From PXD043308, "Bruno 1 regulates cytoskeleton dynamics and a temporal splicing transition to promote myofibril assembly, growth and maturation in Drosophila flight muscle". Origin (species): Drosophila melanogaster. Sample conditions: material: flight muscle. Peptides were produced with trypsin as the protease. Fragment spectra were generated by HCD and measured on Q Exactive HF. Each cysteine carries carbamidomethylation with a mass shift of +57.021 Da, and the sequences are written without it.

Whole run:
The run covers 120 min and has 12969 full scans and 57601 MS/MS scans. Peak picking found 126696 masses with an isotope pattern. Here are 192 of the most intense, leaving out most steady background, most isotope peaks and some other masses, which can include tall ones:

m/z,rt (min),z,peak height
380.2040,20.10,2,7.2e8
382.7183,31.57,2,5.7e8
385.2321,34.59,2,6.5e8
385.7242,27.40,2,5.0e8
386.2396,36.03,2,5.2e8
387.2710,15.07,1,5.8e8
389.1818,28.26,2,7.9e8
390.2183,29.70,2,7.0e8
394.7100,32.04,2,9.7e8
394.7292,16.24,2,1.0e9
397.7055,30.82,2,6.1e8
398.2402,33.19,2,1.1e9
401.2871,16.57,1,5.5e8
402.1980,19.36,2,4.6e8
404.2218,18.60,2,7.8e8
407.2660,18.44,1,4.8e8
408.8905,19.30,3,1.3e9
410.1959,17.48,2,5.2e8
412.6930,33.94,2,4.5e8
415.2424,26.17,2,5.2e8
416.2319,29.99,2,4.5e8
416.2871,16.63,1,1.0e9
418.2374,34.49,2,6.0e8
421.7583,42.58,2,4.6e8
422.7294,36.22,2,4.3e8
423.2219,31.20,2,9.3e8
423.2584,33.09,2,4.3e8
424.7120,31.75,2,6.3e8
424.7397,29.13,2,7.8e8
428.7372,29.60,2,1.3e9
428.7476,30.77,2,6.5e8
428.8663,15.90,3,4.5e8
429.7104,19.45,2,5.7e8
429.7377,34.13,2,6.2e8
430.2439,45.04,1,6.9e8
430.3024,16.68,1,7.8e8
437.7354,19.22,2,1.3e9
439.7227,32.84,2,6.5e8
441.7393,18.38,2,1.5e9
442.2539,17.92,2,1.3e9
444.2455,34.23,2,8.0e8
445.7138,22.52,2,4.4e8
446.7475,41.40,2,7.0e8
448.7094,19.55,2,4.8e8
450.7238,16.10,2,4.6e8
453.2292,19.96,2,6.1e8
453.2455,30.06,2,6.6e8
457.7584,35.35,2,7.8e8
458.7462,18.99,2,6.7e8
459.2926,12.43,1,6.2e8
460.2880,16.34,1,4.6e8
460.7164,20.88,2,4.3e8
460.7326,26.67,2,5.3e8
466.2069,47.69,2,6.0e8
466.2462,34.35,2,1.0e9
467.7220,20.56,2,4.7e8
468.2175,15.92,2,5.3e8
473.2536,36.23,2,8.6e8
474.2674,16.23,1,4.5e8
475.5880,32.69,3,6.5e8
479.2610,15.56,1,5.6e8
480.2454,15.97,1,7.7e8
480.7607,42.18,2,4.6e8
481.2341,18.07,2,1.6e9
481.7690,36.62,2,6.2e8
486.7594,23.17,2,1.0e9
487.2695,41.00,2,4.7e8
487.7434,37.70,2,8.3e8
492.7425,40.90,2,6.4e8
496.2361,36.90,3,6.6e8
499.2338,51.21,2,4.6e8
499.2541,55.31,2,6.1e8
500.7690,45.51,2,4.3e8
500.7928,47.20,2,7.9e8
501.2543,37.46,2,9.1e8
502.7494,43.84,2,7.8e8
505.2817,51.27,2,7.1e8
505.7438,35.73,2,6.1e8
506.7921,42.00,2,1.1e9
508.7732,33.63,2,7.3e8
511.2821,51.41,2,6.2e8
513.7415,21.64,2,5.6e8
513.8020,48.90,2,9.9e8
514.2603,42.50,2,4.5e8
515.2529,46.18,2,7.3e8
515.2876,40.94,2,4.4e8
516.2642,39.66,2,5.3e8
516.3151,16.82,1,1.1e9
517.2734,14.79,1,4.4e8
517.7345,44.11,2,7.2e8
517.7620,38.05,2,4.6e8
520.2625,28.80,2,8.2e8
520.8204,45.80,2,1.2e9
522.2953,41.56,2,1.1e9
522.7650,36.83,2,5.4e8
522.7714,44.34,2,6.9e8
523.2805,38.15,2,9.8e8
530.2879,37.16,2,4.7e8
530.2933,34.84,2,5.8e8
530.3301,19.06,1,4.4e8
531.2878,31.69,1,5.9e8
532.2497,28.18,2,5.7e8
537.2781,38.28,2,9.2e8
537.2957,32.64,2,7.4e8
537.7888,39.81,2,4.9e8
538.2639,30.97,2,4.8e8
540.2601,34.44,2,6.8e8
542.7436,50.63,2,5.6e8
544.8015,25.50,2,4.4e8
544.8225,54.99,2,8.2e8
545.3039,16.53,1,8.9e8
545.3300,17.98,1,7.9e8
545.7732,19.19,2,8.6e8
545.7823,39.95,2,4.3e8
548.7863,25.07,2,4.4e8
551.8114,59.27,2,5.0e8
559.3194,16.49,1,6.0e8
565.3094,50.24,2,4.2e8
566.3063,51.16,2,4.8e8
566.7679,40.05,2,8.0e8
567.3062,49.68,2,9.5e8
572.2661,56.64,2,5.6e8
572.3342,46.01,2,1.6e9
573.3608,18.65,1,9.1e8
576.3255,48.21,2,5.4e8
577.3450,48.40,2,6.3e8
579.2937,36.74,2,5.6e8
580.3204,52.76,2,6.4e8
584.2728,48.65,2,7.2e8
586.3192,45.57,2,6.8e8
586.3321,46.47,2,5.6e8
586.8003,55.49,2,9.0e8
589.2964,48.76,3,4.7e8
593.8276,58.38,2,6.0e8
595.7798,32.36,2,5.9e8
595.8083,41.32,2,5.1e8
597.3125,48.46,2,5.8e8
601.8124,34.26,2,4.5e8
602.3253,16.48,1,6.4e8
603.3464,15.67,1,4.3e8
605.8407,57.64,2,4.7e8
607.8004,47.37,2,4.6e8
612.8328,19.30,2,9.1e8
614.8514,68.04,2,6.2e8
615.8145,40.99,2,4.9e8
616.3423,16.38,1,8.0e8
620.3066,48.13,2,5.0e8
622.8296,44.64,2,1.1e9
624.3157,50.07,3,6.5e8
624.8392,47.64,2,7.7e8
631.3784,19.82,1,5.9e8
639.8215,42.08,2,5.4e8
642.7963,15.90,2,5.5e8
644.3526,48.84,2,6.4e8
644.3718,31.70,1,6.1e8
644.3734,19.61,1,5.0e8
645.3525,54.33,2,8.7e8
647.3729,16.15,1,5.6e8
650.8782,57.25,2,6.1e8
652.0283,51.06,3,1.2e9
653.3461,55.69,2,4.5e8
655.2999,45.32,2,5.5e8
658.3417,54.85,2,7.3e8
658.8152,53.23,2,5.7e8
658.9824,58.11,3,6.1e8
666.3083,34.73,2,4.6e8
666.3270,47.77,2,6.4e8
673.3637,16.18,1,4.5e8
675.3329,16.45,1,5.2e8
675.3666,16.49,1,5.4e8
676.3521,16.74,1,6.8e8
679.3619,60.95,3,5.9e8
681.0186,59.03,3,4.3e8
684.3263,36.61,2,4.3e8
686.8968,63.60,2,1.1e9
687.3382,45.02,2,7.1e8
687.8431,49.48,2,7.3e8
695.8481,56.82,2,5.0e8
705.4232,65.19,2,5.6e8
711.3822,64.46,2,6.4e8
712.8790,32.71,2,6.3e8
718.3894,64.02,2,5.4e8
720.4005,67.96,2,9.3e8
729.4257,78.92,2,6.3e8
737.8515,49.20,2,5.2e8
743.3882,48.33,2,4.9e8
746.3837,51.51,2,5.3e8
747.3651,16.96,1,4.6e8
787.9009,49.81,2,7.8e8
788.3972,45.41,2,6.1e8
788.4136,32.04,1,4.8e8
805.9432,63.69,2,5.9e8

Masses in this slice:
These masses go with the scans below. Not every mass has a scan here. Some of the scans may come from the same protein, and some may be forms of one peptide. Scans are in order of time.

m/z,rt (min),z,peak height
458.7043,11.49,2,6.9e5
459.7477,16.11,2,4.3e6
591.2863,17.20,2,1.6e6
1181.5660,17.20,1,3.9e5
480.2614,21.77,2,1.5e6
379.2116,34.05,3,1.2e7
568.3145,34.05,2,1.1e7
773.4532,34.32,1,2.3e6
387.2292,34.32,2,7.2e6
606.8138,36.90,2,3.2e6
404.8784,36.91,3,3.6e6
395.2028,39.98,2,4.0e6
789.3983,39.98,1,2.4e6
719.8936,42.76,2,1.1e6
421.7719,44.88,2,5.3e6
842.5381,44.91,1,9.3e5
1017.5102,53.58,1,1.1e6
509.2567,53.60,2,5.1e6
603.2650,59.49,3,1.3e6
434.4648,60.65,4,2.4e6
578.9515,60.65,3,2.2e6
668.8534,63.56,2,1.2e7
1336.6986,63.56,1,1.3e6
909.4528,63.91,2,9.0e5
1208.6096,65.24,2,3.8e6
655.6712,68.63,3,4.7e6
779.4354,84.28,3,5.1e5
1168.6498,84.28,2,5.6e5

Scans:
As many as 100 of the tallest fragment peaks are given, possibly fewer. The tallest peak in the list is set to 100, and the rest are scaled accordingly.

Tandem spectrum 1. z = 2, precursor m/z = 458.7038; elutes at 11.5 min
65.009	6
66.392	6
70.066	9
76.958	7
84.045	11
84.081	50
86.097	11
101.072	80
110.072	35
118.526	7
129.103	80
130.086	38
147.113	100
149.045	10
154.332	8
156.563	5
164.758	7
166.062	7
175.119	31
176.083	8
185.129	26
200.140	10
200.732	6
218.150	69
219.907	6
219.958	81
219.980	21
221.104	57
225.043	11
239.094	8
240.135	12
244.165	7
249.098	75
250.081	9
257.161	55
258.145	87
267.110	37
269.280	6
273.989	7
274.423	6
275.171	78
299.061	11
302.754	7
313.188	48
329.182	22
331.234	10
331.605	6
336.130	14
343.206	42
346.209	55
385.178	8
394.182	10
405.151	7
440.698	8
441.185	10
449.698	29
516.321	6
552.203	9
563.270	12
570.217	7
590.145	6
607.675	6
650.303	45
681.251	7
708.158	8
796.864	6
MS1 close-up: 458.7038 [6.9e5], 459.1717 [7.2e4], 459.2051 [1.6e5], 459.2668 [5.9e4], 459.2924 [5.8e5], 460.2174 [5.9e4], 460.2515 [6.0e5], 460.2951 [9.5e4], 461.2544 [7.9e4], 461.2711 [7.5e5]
Plausible peptides:
1) EHSSEEAK | 99%
Ion assignments:
m/z 84.045: immonium E-H2O
m/z 84.081: immonium K-NH3
m/z 110.072: immonium H
m/z 129.103: y1-H2O
m/z 130.086: y1-NH3
m/z 147.113: y1
m/z 200.140: y2-H2O
m/z 218.150: y2
m/z 249.098: b2-H2O
m/z 267.110: b2
m/z 329.182: y3-H2O
m/z 336.130: b3-H2O
m/z 385.178: y7-H2O^2
m/z 394.182: y7^2
m/z 449.698: precursor-H2O^2
m/z 552.203: b5-H2O
m/z 563.270: y5
m/z 570.217: b5
m/z 650.303: y6
m/z 681.251: b6-H2O

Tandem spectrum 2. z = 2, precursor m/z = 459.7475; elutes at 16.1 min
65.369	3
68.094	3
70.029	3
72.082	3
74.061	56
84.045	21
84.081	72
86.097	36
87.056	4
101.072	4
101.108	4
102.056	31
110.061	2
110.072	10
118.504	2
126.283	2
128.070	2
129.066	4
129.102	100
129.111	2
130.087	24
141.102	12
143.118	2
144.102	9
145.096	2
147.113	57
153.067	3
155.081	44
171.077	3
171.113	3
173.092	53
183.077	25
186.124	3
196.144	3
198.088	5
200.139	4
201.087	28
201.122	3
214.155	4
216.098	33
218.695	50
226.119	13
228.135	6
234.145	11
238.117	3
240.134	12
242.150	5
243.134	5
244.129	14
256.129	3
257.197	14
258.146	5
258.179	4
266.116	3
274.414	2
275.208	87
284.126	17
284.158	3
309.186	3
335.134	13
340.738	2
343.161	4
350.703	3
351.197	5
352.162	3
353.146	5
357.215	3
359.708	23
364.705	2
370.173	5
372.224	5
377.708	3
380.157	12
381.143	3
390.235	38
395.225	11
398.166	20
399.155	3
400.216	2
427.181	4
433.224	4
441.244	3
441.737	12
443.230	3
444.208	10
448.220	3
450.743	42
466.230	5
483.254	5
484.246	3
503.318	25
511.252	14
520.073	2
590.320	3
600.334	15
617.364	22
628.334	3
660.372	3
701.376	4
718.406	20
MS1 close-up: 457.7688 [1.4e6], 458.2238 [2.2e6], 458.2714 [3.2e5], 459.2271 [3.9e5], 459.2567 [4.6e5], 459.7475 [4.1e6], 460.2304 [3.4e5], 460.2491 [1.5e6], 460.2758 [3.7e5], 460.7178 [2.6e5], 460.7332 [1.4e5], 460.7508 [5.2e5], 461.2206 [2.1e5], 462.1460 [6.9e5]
Plausible peptides:
1) EATNIDKK | 99%
Ion assignments:
m/z 74.061: immonium T
m/z 84.045: immonium E-H2O
m/z 84.081: immonium K-NH3
m/z 86.097: immonium L/I
m/z 87.056: immonium N
m/z 101.108: immonium K
m/z 102.056: a1
m/z 129.102: y1-H2O
m/z 130.087: y1-NH3
m/z 147.113: y1
m/z 173.092: a2
m/z 183.077: b2-H2O
m/z 198.088: int TN-H2O
m/z 200.139: int NI-CO
m/z 201.087: b2
m/z 216.098: int TN
m/z 228.135: int NI
m/z 244.129: int DK
m/z 257.197: y2-H2O
m/z 258.179: y2-NH3
m/z 275.208: y2
m/z 284.126: b3-H2O
m/z 309.186: y5^2
m/z 343.161: int NID
m/z 350.703: y6-H2O^2
m/z 351.197: y6-NH3^2
m/z 357.215: int IDK
m/z 359.708: y6^2
m/z 372.224: y3-H2O
m/z 390.235: y3
m/z 395.225: y7^2
m/z 398.166: b4-H2O
m/z 399.155: b4-NH3
m/z 400.216: int ATNI
m/z 444.208: int TNID
m/z 450.743: precursor-H2O^2
m/z 503.318: y4
m/z 511.252: b5-H2O
m/z 600.334: y5-NH3
m/z 617.364: y5
m/z 701.376: y6-NH3
m/z 718.406: y6

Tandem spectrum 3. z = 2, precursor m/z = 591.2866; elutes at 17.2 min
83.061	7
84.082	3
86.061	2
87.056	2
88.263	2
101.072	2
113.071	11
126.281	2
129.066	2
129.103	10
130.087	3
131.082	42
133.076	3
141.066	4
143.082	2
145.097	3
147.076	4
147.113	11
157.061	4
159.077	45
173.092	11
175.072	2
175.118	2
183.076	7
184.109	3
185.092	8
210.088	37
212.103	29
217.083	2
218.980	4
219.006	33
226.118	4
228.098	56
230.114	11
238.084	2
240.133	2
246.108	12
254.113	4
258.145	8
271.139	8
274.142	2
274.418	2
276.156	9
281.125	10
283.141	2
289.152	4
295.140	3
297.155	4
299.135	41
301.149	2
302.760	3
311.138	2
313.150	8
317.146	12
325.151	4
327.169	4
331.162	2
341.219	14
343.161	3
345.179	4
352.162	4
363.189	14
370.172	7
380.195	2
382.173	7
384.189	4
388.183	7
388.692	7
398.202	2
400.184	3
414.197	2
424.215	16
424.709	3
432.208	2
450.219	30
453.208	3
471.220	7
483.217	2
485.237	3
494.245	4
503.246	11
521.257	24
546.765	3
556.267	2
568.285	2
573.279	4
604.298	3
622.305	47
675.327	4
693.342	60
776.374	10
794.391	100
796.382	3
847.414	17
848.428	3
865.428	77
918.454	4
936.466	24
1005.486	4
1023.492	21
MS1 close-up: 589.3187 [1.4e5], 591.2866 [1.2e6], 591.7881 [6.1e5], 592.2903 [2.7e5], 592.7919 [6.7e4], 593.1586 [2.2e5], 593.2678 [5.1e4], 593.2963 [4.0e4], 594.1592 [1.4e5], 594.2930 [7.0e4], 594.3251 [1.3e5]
Plausible peptides:
1) ASSAATATASSEK | 99%
Ion assignments:
m/z 84.082: immonium K-NH3
m/z 129.103: y1-H2O
m/z 130.087: y1-NH3
m/z 131.082: a2
m/z 141.066: b2-H2O
m/z 143.082: int AA
m/z 145.097: int AT-CO
m/z 147.076: int SS-CO
m/z 147.113: y1
m/z 157.061: int SS-H2O
m/z 159.077: b2
m/z 173.092: int AT
m/z 175.072: int SS
m/z 212.103: int SAA-H2O
m/z 217.083: int SE
m/z 228.098: b3-H2O
m/z 230.114: int SAA
m/z 246.108: b3
m/z 258.145: y2-H2O
m/z 274.142: int TAT
m/z 276.156: y2
m/z 289.152: a4
m/z 299.135: b4-H2O
m/z 317.146: b4
m/z 331.162: int SAAT
m/z 345.179: y3-H2O
m/z 363.189: y3
m/z 370.172: b5-H2O
m/z 388.183: b5
m/z 388.692: y8-H2O^2
m/z 424.215: y9-H2O^2
m/z 432.208: y4-H2O
m/z 450.219: y4
m/z 471.220: b6-H2O
m/z 503.246: y5-H2O
m/z 521.257: y5
m/z 546.765: y12-H2O^2
m/z 604.298: y6-H2O
m/z 622.305: y6
m/z 675.327: y7-H2O
m/z 693.342: y7
m/z 776.374: y8-H2O
m/z 794.391: y8
m/z 847.414: y9-H2O
m/z 865.428: y9
m/z 918.454: y10-H2O
m/z 936.466: y10
m/z 1005.486: y11-H2O
m/z 1023.492: y11

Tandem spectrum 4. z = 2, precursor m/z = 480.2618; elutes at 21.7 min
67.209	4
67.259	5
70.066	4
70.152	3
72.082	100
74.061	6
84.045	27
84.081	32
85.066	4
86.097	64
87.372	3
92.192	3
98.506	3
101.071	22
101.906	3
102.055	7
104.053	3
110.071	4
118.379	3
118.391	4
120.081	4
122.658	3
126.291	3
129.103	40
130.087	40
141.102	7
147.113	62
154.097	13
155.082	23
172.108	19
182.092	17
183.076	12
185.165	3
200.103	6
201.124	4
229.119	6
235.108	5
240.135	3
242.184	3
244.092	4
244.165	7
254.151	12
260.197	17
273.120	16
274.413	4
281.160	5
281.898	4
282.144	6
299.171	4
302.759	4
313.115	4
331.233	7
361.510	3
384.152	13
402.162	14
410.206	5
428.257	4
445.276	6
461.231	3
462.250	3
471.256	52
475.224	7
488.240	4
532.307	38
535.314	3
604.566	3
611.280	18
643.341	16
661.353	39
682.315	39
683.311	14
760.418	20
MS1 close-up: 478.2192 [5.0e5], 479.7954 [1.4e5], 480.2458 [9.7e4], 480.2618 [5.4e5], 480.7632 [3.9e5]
Plausible peptides:
1) QAVESNAIK | 99%
Ion assignments:
m/z 72.082: immonium V
m/z 84.045: immonium E-H2O
m/z 84.081: immonium K-NH3
m/z 86.097: immonium L/I
m/z 101.071: a1
m/z 102.055: immonium E
m/z 129.103: y1-H2O
m/z 130.087: y1-NH3
m/z 147.113: y1
m/z 172.108: a2
m/z 182.092: b2-H2O
m/z 183.076: b2-NH3
m/z 200.103: b2
m/z 201.124: int VE-CO
m/z 229.119: int VE
m/z 242.184: y2-H2O
m/z 260.197: y2
m/z 273.120: int SNA
m/z 281.160: b3-H2O
m/z 282.144: b3-NH3
m/z 299.171: b3
m/z 331.233: y3
m/z 402.162: int ESNA
m/z 410.206: b4-H2O
m/z 445.276: y4
m/z 471.256: precursor-H2O^2
m/z 532.307: y5
m/z 611.280: b6-H2O
m/z 643.341: y6-H2O
m/z 661.353: y6
m/z 682.315: b7-H2O
m/z 760.418: y7

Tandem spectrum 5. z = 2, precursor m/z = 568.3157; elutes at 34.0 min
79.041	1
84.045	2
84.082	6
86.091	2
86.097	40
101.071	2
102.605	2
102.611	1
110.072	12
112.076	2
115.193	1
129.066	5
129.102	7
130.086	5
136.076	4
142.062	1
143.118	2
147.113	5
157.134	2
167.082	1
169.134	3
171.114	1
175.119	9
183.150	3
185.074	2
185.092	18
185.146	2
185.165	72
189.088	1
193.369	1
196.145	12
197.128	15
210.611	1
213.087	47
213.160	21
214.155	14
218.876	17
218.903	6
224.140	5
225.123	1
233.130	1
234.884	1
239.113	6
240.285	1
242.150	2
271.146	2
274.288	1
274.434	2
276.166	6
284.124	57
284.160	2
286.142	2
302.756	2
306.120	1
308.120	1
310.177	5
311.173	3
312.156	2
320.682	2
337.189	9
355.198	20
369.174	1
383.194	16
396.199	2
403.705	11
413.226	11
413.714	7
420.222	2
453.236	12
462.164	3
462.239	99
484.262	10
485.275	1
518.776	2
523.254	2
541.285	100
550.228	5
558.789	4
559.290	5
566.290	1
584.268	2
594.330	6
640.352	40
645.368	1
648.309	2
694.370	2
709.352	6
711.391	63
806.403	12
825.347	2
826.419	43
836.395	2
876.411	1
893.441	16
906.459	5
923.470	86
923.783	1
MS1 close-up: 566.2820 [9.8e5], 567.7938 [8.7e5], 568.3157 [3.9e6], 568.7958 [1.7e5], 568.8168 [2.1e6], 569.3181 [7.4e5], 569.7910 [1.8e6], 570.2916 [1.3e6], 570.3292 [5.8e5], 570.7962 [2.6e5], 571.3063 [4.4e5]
Plausible peptides:
1) VLPDAVGAHTR | 99%
Ion assignments:
m/z 86.097: immonium L/I
m/z 101.071: int GA-CO
m/z 110.072: immonium H
m/z 129.066: int GA
m/z 143.118: int AV-CO
m/z 171.114: int AV
m/z 175.119: y1
m/z 185.092: int PD-CO
m/z 185.165: a2
m/z 213.087: int PD
m/z 213.160: b2
m/z 239.113: int HT
m/z 271.146: y5^2
m/z 276.166: y2
m/z 284.124: int PDA
m/z 286.142: int DAV
m/z 320.682: y6^2
m/z 383.194: int PDAV
m/z 396.199: y3-NH3
m/z 413.226: y3
m/z 413.714: y8^2
m/z 453.236: y9-H2O^2
m/z 462.239: y9^2
m/z 484.262: y4
m/z 518.776: y10^2
m/z 541.285: y5
m/z 640.352: y6
m/z 694.370: y7-NH3
m/z 711.391: y7
m/z 826.419: y8
m/z 923.470: y9

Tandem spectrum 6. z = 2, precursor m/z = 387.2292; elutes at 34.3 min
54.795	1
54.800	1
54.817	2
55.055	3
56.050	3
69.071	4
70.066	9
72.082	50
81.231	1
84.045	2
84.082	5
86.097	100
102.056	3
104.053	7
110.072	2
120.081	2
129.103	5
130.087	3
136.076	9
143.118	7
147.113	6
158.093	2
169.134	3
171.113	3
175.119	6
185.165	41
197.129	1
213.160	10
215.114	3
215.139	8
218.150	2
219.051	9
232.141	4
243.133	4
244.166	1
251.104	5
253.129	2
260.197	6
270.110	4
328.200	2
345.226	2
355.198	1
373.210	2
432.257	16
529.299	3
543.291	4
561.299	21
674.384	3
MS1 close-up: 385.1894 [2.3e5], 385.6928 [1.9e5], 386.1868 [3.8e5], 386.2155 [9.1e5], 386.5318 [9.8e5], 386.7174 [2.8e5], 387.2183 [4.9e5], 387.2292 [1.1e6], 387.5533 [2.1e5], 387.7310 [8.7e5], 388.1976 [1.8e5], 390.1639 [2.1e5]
Plausible peptides:
1) VLESIGR | 99%
Ion assignments:
m/z 72.082: immonium V
m/z 84.045: immonium E-H2O
m/z 86.097: immonium L/I
m/z 102.056: immonium E
m/z 143.118: int IG-CO
m/z 158.093: y1-NH3
m/z 171.113: int IG
m/z 175.119: y1
m/z 185.165: a2
m/z 213.160: b2
m/z 215.114: y2-NH3
m/z 215.139: int LE-CO
m/z 232.141: y2
m/z 243.133: int LE
m/z 328.200: y3-NH3
m/z 345.226: y3
m/z 432.257: y4
m/z 543.291: y5-H2O
m/z 561.299: y5
m/z 674.384: y6

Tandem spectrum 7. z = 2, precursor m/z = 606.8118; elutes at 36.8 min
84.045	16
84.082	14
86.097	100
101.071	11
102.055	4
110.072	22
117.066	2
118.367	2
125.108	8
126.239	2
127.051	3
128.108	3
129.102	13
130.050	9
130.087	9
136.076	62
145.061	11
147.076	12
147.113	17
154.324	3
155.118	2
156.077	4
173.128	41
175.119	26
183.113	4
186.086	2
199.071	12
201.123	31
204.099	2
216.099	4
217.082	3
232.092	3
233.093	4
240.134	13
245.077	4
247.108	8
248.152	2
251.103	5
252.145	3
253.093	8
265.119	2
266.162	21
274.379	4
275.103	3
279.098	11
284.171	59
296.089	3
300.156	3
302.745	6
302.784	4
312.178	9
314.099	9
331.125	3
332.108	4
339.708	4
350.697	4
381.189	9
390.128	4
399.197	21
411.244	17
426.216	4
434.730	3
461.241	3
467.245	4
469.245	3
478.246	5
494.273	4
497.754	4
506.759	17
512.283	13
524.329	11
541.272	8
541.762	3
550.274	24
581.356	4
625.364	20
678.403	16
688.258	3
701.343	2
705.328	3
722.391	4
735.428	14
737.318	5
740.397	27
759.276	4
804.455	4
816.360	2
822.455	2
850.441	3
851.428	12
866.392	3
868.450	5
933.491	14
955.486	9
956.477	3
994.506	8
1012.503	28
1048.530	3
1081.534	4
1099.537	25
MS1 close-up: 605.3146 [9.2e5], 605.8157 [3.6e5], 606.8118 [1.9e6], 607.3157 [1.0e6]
Plausible peptides:
1) LSGSQDLLDHK | 90%
Ion assignments:
m/z 84.045: immonium Q-NH3
m/z 84.082: immonium K-NH3
m/z 86.097: immonium L/I
m/z 101.071: immonium Q
m/z 110.072: immonium H
m/z 117.066: int SG-CO
m/z 127.051: int SG-H2O
m/z 129.102: y1-H2O
m/z 130.087: y1-NH3
m/z 145.061: int SG
m/z 147.113: y1
m/z 173.128: a2
m/z 183.113: b2-H2O
m/z 201.123: b2
m/z 216.099: int SQ
m/z 232.092: int SGS
m/z 240.134: b3-H2O
m/z 253.093: int DH
m/z 266.162: y2-H2O
m/z 284.171: y2
m/z 331.125: int SQD
m/z 381.189: y3-H2O
m/z 399.197: y3
m/z 426.216: y7-NH3^2
m/z 434.730: y7^2
m/z 469.245: y8-H2O^2
m/z 478.246: y8^2
m/z 494.273: y4-H2O
m/z 497.754: y9-H2O^2
m/z 506.759: y9^2
m/z 512.283: y4
m/z 541.272: y10-H2O^2
m/z 541.762: y10-NH3^2
m/z 550.274: y10^2
m/z 625.364: y5
m/z 701.343: b7
m/z 722.391: y6-H2O
m/z 740.397: y6
m/z 850.441: y7-H2O
m/z 851.428: y7-NH3
m/z 868.450: y7
m/z 955.486: y8
m/z 994.506: y9-H2O
m/z 1012.503: y9
m/z 1081.534: y10-H2O
m/z 1099.537: y10

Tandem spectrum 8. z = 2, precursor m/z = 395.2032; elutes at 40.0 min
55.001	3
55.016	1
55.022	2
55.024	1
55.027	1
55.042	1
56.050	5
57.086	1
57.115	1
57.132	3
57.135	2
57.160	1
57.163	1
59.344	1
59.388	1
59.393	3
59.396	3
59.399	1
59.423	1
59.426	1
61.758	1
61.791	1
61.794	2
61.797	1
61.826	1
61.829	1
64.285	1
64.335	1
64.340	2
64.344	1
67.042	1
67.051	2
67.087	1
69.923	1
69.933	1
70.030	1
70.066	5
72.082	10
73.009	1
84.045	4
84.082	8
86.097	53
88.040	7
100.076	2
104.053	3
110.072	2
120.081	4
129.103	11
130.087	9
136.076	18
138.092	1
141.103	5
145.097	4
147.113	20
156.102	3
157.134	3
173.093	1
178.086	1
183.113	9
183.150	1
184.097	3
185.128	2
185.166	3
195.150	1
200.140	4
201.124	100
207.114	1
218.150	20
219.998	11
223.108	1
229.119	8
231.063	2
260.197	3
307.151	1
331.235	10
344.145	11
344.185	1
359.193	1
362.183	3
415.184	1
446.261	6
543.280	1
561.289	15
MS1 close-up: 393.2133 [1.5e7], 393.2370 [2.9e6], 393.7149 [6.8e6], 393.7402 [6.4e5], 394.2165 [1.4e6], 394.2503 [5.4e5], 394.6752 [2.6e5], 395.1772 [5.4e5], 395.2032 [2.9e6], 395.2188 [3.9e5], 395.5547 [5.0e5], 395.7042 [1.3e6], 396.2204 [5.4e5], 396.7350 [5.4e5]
Plausible peptides:
1) DLDDLAK | 95%
Ion assignments:
m/z 84.082: immonium K-NH3
m/z 86.097: immonium L/I
m/z 88.040: a1
m/z 129.103: y1-H2O
m/z 130.087: y1-NH3
m/z 147.113: y1
m/z 157.134: int LA-CO
m/z 185.128: int LA
m/z 200.140: y2-H2O
m/z 201.124: a2
m/z 218.150: y2
m/z 229.119: b2
m/z 231.063: int DD
m/z 331.235: y3
m/z 344.145: b3
m/z 415.184: int DDLA
m/z 446.261: y4
m/z 543.280: y5-H2O
m/z 561.289: y5

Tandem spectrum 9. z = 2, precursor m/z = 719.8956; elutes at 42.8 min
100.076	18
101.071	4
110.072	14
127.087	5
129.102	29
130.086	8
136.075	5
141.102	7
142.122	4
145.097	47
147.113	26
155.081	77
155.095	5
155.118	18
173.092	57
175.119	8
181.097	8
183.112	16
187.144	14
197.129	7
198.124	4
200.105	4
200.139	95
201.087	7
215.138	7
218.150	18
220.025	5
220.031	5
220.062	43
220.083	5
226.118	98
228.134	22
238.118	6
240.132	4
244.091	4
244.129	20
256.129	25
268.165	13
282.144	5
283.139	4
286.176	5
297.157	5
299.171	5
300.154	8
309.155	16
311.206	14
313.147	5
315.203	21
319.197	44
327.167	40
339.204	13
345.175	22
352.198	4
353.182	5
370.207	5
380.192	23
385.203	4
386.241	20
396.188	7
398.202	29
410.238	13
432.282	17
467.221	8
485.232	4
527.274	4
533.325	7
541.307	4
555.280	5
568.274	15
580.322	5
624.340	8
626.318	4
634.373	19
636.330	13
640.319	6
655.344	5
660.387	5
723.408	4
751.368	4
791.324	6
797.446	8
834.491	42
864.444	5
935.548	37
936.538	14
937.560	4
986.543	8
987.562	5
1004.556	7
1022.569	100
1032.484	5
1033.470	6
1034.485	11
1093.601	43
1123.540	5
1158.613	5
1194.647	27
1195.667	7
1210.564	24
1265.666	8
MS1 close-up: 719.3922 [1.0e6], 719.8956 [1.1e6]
Plausible peptides:
1) ATATASTLSTTITAK as its M+1 isotope | 99%
Ion assignments:
m/z 129.102: y1-H2O
m/z 130.086: y1-NH3
m/z 145.097: a2
m/z 147.113: y1
m/z 155.081: b2-H2O
m/z 173.092: b2
m/z 187.144: int TL-CO
m/z 197.129: int TL-H2O
m/z 200.139: y2-H2O
m/z 215.138: int TL
m/z 218.150: y2
m/z 226.118: b3-H2O
m/z 244.129: b3
m/z 268.165: int ITA-H2O
m/z 286.176: int ITA
m/z 319.197: y3
m/z 327.167: b4-H2O
m/z 345.175: b4
m/z 352.198: y7-H2O^2
m/z 398.202: b5-H2O
m/z 432.282: y4
m/z 485.232: b6-H2O
m/z 533.325: y5
m/z 624.340: y13-H2O^2
m/z 634.373: y6
m/z 834.491: y8
m/z 935.548: y9
m/z 1004.556: y10-H2O
m/z 1022.569: y10
m/z 1093.601: y11
m/z 1194.647: y12

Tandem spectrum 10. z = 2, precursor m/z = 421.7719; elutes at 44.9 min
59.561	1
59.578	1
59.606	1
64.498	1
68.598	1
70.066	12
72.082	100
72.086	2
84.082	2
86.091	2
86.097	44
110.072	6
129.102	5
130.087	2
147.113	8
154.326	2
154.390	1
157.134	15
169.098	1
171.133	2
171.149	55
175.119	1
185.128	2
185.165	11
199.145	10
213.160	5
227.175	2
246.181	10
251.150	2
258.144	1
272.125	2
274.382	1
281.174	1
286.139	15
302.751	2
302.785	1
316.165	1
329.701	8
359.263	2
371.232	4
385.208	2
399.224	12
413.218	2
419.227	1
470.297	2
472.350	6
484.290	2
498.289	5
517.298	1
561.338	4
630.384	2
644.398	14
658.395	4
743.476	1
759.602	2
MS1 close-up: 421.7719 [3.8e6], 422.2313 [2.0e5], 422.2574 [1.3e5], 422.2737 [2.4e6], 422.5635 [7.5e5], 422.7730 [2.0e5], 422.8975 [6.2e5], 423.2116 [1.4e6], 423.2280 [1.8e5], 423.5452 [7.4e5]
Plausible peptides:
1) VVGDLLVK | 90%
Ion assignments:
m/z 72.082: immonium V
m/z 84.082: immonium K-NH3
m/z 86.097: immonium L/I
m/z 129.102: y1-H2O
m/z 130.087: y1-NH3
m/z 147.113: y1
m/z 171.149: a2
m/z 185.165: int LV-CO
m/z 199.145: b2
m/z 213.160: int LV
m/z 227.175: int LL
m/z 246.181: y2
m/z 272.125: int VGD
m/z 286.139: int GDL
m/z 359.263: y3
m/z 385.208: int VGDL
m/z 399.224: int GDLL
m/z 472.350: y4
m/z 644.398: y6
m/z 743.476: y7

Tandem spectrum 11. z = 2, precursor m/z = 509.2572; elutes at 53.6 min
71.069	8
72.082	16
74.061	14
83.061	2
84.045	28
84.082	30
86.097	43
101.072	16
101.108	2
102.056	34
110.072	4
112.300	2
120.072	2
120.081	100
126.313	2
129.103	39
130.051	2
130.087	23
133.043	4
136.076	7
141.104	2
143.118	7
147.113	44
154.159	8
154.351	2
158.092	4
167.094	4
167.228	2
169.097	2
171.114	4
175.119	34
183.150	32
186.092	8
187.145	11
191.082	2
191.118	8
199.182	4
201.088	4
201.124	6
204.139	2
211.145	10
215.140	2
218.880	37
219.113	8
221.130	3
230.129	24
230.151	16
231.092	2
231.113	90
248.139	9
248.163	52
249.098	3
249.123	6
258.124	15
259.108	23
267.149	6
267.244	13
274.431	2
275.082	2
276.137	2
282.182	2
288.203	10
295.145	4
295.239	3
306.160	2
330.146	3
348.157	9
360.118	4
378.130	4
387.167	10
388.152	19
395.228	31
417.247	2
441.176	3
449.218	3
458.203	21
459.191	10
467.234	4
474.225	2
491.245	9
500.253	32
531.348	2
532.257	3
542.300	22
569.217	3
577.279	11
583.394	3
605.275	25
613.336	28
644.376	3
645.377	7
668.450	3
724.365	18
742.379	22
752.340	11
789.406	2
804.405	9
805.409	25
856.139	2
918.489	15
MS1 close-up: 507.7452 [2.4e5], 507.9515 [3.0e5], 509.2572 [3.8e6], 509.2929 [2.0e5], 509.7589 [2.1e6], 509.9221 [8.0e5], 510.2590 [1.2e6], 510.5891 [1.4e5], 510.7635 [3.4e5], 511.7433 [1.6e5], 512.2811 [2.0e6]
Plausible peptides:
1) QFEAFFTK | 99%
Ion assignments:
m/z 74.061: immonium T
m/z 84.045: immonium E-H2O
m/z 84.082: immonium K-NH3
m/z 101.072: a1
m/z 101.108: immonium K
m/z 102.056: immonium E
m/z 120.081: immonium F
m/z 129.103: y1-H2O
m/z 130.087: y1-NH3
m/z 147.113: y1
m/z 191.118: int AF-CO
m/z 201.088: int EA
m/z 219.113: int AF
m/z 221.130: int FT-CO
m/z 230.151: y2-H2O
m/z 231.113: int FT-H2O
m/z 248.139: a2
m/z 248.163: y2
m/z 249.123: int FT
m/z 258.124: b2-H2O
m/z 259.108: b2-NH3
m/z 267.149: int FF-CO
m/z 276.137: b2
m/z 295.145: int FF
m/z 330.146: int FEA-H2O
m/z 348.157: int FEA
m/z 387.167: b3-H2O
m/z 388.152: b3-NH3
m/z 395.228: y3
m/z 458.203: b4-H2O
m/z 459.191: b4-NH3
m/z 467.234: int AFFT
m/z 500.253: precursor-H2O^2
m/z 542.300: y4
m/z 605.275: b5-H2O
m/z 613.336: y5
m/z 724.365: y6-H2O
m/z 742.379: y6
m/z 752.340: b6-H2O

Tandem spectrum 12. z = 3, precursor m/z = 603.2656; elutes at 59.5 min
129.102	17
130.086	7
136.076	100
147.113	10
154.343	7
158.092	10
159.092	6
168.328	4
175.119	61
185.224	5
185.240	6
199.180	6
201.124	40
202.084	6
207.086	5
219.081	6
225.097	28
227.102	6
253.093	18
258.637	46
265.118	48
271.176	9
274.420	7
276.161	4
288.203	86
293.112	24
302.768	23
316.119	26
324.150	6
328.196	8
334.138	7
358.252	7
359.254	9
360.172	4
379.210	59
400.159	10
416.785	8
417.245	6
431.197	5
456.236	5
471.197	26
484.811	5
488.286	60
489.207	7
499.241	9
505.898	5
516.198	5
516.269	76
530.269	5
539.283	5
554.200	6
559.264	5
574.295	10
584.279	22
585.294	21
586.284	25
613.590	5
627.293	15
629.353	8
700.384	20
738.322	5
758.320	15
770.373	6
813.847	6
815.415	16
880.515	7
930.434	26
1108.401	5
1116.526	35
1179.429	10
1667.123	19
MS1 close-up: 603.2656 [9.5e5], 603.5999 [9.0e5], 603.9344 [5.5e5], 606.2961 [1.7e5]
Plausible peptides:
1) YEFDHWDDAIHGFR | 99%
Ion assignments:
m/z 136.076: immonium Y
m/z 158.092: y1-NH3
m/z 159.092: immonium W
m/z 175.119: y1
m/z 225.097: int DH-CO
m/z 253.093: int DH
m/z 258.637: y4^2
m/z 265.118: a2
m/z 293.112: b2
m/z 379.210: y3
m/z 400.159: int FDH
m/z 499.241: y4-NH3
m/z 505.898: y12^3
m/z 516.269: y4
m/z 554.200: int DHWD
m/z 627.293: y10^2
m/z 629.353: y5
m/z 700.384: y6
m/z 813.847: y13-H2O^2
m/z 815.415: y7
m/z 930.434: y8
m/z 1108.401: b8
m/z 1116.526: y9
m/z 1179.429: b9

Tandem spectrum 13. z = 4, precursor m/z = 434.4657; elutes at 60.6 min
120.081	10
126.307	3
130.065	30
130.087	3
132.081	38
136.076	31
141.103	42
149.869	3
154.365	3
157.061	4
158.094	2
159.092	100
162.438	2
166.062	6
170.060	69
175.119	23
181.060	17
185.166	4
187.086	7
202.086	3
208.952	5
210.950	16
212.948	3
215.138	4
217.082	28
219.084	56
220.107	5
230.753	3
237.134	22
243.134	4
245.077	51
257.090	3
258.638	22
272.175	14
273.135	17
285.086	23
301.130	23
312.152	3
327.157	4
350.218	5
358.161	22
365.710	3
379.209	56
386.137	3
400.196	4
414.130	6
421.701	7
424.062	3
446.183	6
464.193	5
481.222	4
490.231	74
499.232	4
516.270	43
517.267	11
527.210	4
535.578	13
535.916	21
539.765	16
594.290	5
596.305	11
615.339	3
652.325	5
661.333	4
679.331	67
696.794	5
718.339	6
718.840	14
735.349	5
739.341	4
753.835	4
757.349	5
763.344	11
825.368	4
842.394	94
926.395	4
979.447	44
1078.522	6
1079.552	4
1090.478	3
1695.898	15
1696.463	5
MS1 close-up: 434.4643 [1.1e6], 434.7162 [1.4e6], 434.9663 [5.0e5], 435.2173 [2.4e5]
Plausible peptides:
1) IWDELVHYYHGFR | 98%
Ion assignments:
m/z 120.081: immonium F
m/z 136.076: immonium Y
m/z 158.094: y1-NH3
m/z 159.092: immonium W
m/z 175.119: y1
m/z 215.138: int EL-CO
m/z 217.082: int DE-CO
m/z 237.134: int VH
m/z 243.134: int EL
m/z 245.077: int DE
m/z 258.638: y4^2
m/z 272.175: a2
m/z 273.135: int HY-CO
m/z 301.130: int HY
m/z 327.157: y7^3
m/z 350.218: int LVH
m/z 358.161: int DEL
m/z 379.209: y3
m/z 400.196: int VHY
m/z 421.701: y6^2
m/z 464.193: int HYY
m/z 490.231: y7^2
m/z 516.270: y4
m/z 539.765: y8^2
m/z 596.305: y9^2
m/z 679.331: y5
m/z 718.339: y11^2
m/z 825.368: y6-NH3
m/z 842.394: y6
m/z 979.447: y7
m/z 1078.522: y8

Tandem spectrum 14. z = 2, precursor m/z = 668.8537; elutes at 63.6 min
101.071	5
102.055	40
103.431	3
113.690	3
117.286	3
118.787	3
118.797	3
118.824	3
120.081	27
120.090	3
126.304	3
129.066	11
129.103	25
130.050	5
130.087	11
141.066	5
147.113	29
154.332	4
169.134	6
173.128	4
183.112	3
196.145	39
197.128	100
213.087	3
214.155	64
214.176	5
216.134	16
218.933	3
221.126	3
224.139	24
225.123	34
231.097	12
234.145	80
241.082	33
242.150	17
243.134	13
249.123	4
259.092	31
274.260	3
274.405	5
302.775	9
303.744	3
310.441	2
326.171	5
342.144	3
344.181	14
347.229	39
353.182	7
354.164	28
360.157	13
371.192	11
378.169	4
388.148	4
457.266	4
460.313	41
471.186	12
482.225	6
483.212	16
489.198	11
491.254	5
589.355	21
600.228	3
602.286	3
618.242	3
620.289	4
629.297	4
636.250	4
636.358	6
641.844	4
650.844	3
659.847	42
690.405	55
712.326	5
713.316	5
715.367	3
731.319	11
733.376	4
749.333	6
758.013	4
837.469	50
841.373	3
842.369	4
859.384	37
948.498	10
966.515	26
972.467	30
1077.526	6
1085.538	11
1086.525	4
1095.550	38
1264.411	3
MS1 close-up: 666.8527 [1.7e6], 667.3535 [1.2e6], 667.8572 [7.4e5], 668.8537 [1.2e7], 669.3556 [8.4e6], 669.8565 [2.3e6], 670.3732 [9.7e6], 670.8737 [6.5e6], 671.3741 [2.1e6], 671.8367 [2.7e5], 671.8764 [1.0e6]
Plausible peptides:
1) QLEEFTELLSK | 99%
Ion assignments:
m/z 101.071: a1
m/z 102.055: immonium E
m/z 120.081: immonium F
m/z 129.103: y1-H2O
m/z 130.087: y1-NH3
m/z 147.113: y1
m/z 213.087: int TE-H2O
m/z 214.155: a2
m/z 216.134: y2-H2O
m/z 221.126: int FT-CO
m/z 224.139: b2-H2O
m/z 225.123: b2-NH3
m/z 231.097: int TE
m/z 234.145: y2
m/z 241.082: int EE-H2O
m/z 242.150: b2
m/z 243.134: int LE
m/z 249.123: int FT
m/z 259.092: int EE
m/z 326.171: int TEL-H2O
m/z 344.181: int TEL
m/z 347.229: y3
m/z 353.182: b3-H2O
m/z 354.164: b3-NH3
m/z 360.157: int EFT-H2O
m/z 371.192: b3
m/z 378.169: int EFT
m/z 457.266: int TELL
m/z 460.313: y4
m/z 482.225: b4-H2O
m/z 483.212: b4-NH3
m/z 589.355: y5
m/z 629.297: b5-H2O
m/z 659.847: precursor-H2O^2
m/z 690.405: y6
m/z 731.319: b6-NH3
m/z 837.469: y7
m/z 859.384: b7-H2O
m/z 948.498: y8-H2O
m/z 966.515: y8
m/z 972.467: b8-H2O
m/z 1086.525: b9-NH3
m/z 1095.550: y9

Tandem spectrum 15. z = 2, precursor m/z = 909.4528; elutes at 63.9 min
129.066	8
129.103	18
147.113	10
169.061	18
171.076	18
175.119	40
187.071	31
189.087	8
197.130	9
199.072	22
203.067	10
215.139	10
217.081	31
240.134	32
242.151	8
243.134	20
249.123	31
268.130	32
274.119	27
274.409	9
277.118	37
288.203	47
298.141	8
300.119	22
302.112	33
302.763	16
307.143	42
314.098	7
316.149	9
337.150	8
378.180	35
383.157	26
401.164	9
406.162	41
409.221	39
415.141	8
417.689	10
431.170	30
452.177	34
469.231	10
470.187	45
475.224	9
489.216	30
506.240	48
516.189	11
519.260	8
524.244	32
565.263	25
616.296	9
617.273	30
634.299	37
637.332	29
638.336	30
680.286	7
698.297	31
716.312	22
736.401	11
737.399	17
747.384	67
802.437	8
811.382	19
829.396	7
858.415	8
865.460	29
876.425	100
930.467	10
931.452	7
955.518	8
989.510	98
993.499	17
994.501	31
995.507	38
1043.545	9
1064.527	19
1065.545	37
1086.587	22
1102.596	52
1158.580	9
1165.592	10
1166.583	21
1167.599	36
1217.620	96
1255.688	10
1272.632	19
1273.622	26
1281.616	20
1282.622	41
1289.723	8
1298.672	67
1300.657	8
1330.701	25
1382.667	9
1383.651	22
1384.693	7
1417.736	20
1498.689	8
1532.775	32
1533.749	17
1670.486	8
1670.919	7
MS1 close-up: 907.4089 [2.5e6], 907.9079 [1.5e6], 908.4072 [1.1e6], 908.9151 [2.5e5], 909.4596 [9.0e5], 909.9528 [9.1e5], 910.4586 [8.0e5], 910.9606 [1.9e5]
Plausible peptides:
1) EGVDSLDLLELQQACK | 99%
Ion assignments:
m/z 129.103: y1-H2O
m/z 147.113: y1
m/z 169.061: b2-H2O
m/z 187.071: b2
m/z 203.067: int DS
m/z 215.139: int LE-CO
m/z 242.151: int LQ
m/z 243.134: int LE
m/z 268.130: b3-H2O
m/z 298.141: int DSL-H2O
m/z 307.143: y2
m/z 316.149: int DSL
m/z 378.180: y3
m/z 383.157: b4-H2O
m/z 401.164: b4
m/z 470.187: b5-H2O
m/z 489.216: y4-NH3
m/z 506.240: y4
m/z 617.273: y5-NH3
m/z 634.299: y5
m/z 698.297: b7-H2O
m/z 716.312: b7
m/z 747.384: y6
m/z 811.382: b8-H2O
m/z 829.396: b8
m/z 858.415: y7-H2O
m/z 876.425: y7
m/z 989.510: y8
m/z 1102.596: y9
m/z 1166.583: b11-H2O
m/z 1217.620: y10
m/z 1330.701: y11
m/z 1417.736: y12
m/z 1532.775: y13

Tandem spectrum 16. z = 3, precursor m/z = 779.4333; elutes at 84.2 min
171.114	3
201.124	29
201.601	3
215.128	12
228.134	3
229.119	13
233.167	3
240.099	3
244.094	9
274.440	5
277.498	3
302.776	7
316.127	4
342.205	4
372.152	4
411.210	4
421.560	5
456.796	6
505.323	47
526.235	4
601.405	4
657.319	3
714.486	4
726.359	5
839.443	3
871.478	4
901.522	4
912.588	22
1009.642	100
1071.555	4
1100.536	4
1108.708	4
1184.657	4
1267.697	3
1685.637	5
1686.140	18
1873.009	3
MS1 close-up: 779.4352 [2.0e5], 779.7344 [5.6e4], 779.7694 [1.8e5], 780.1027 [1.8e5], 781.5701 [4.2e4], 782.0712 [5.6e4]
Plausible peptides:
1) EWIDLSLNEQVPPTLLLLSR | 90%
Ion assignments:
m/z 201.124: int LS
m/z 228.134: int LN
m/z 229.119: int ID
m/z 244.094: int NE
m/z 316.127: b2
m/z 342.205: int IDL
m/z 372.152: int NEQ
m/z 411.210: b3-H2O
m/z 456.796: y8^2
m/z 505.323: y9^2
m/z 526.235: b4-H2O
m/z 601.405: y5
m/z 657.319: b5
m/z 714.486: y6
m/z 726.359: b6-H2O
m/z 839.443: b7-H2O
m/z 912.588: y8
m/z 1009.642: y9
m/z 1100.536: b9
m/z 1108.708: y10

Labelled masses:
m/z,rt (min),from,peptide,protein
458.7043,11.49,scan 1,EHSSEEAK,Letm1
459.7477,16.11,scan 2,EATNIDKK,Letm1
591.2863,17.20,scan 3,ASSAATATASSEK,Letm1
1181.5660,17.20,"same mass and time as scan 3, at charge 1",ASSAATATASSEK,Letm1
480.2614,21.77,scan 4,QAVESNAIK,IP06473p (Q9VTP1)
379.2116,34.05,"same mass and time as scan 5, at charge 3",VLPDAVGAHTR,Letm1
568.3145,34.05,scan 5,VLPDAVGAHTR,Letm1
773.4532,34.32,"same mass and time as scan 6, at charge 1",VLESIGR,Letm1
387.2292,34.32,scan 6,VLESIGR,Letm1
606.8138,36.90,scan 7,LSGSQDLLDHK,Letm1
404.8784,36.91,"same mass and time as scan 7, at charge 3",LSGSQDLLDHK,Letm1
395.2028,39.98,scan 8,DLDDLAK,Letm1
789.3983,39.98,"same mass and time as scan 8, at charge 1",DLDDLAK,Letm1
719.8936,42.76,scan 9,ATATASTLSTTITAK as its M+1 isotope,Letm1
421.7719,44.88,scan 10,VVGDLLVK,Letm1
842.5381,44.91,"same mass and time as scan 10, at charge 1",VVGDLLVK,Letm1
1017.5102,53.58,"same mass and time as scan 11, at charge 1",QFEAFFTK,Letm1
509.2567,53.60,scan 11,QFEAFFTK,Letm1
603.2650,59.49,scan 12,YEFDHWDDAIHGFR,IP06473p (Q9VTP1)
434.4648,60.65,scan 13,IWDELVHYYHGFR,Letm1
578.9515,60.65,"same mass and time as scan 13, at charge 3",IWDELVHYYHGFR,Letm1
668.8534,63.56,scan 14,QLEEFTELLSK,Letm1
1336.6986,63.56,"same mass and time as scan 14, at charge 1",QLEEFTELLSK,Letm1
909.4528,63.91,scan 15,EGVDSLDLLELQQACK,Letm1
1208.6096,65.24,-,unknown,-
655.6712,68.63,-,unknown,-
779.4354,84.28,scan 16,EWIDLSLNEQVPPTLLLLSR,Letm1
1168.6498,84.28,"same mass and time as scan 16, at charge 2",EWIDLSLNEQVPPTLLLLSR,Letm1

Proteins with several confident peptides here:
- Scans 1, 2, 3, 5, 6, 7, 8, 9, 10, 11, 13, 14, 15 and 16: 14 peptides of Mitochondrial proton/calcium exchanger protein (Letm1, P91927). These scans cover residues 134-146, 185-197, 305-320, 393-408, 428-447, 467-477, 535-545, 691-698, 722-740, 798-804, 912-918 and 996-1010 of its 1013 residues.
- Scans 4 and 12: 2 peptides of IP06473p (Dmel\CG14130, Q9VTP1). These scans cover residues 20-28 and 78-91 of its 255 residues.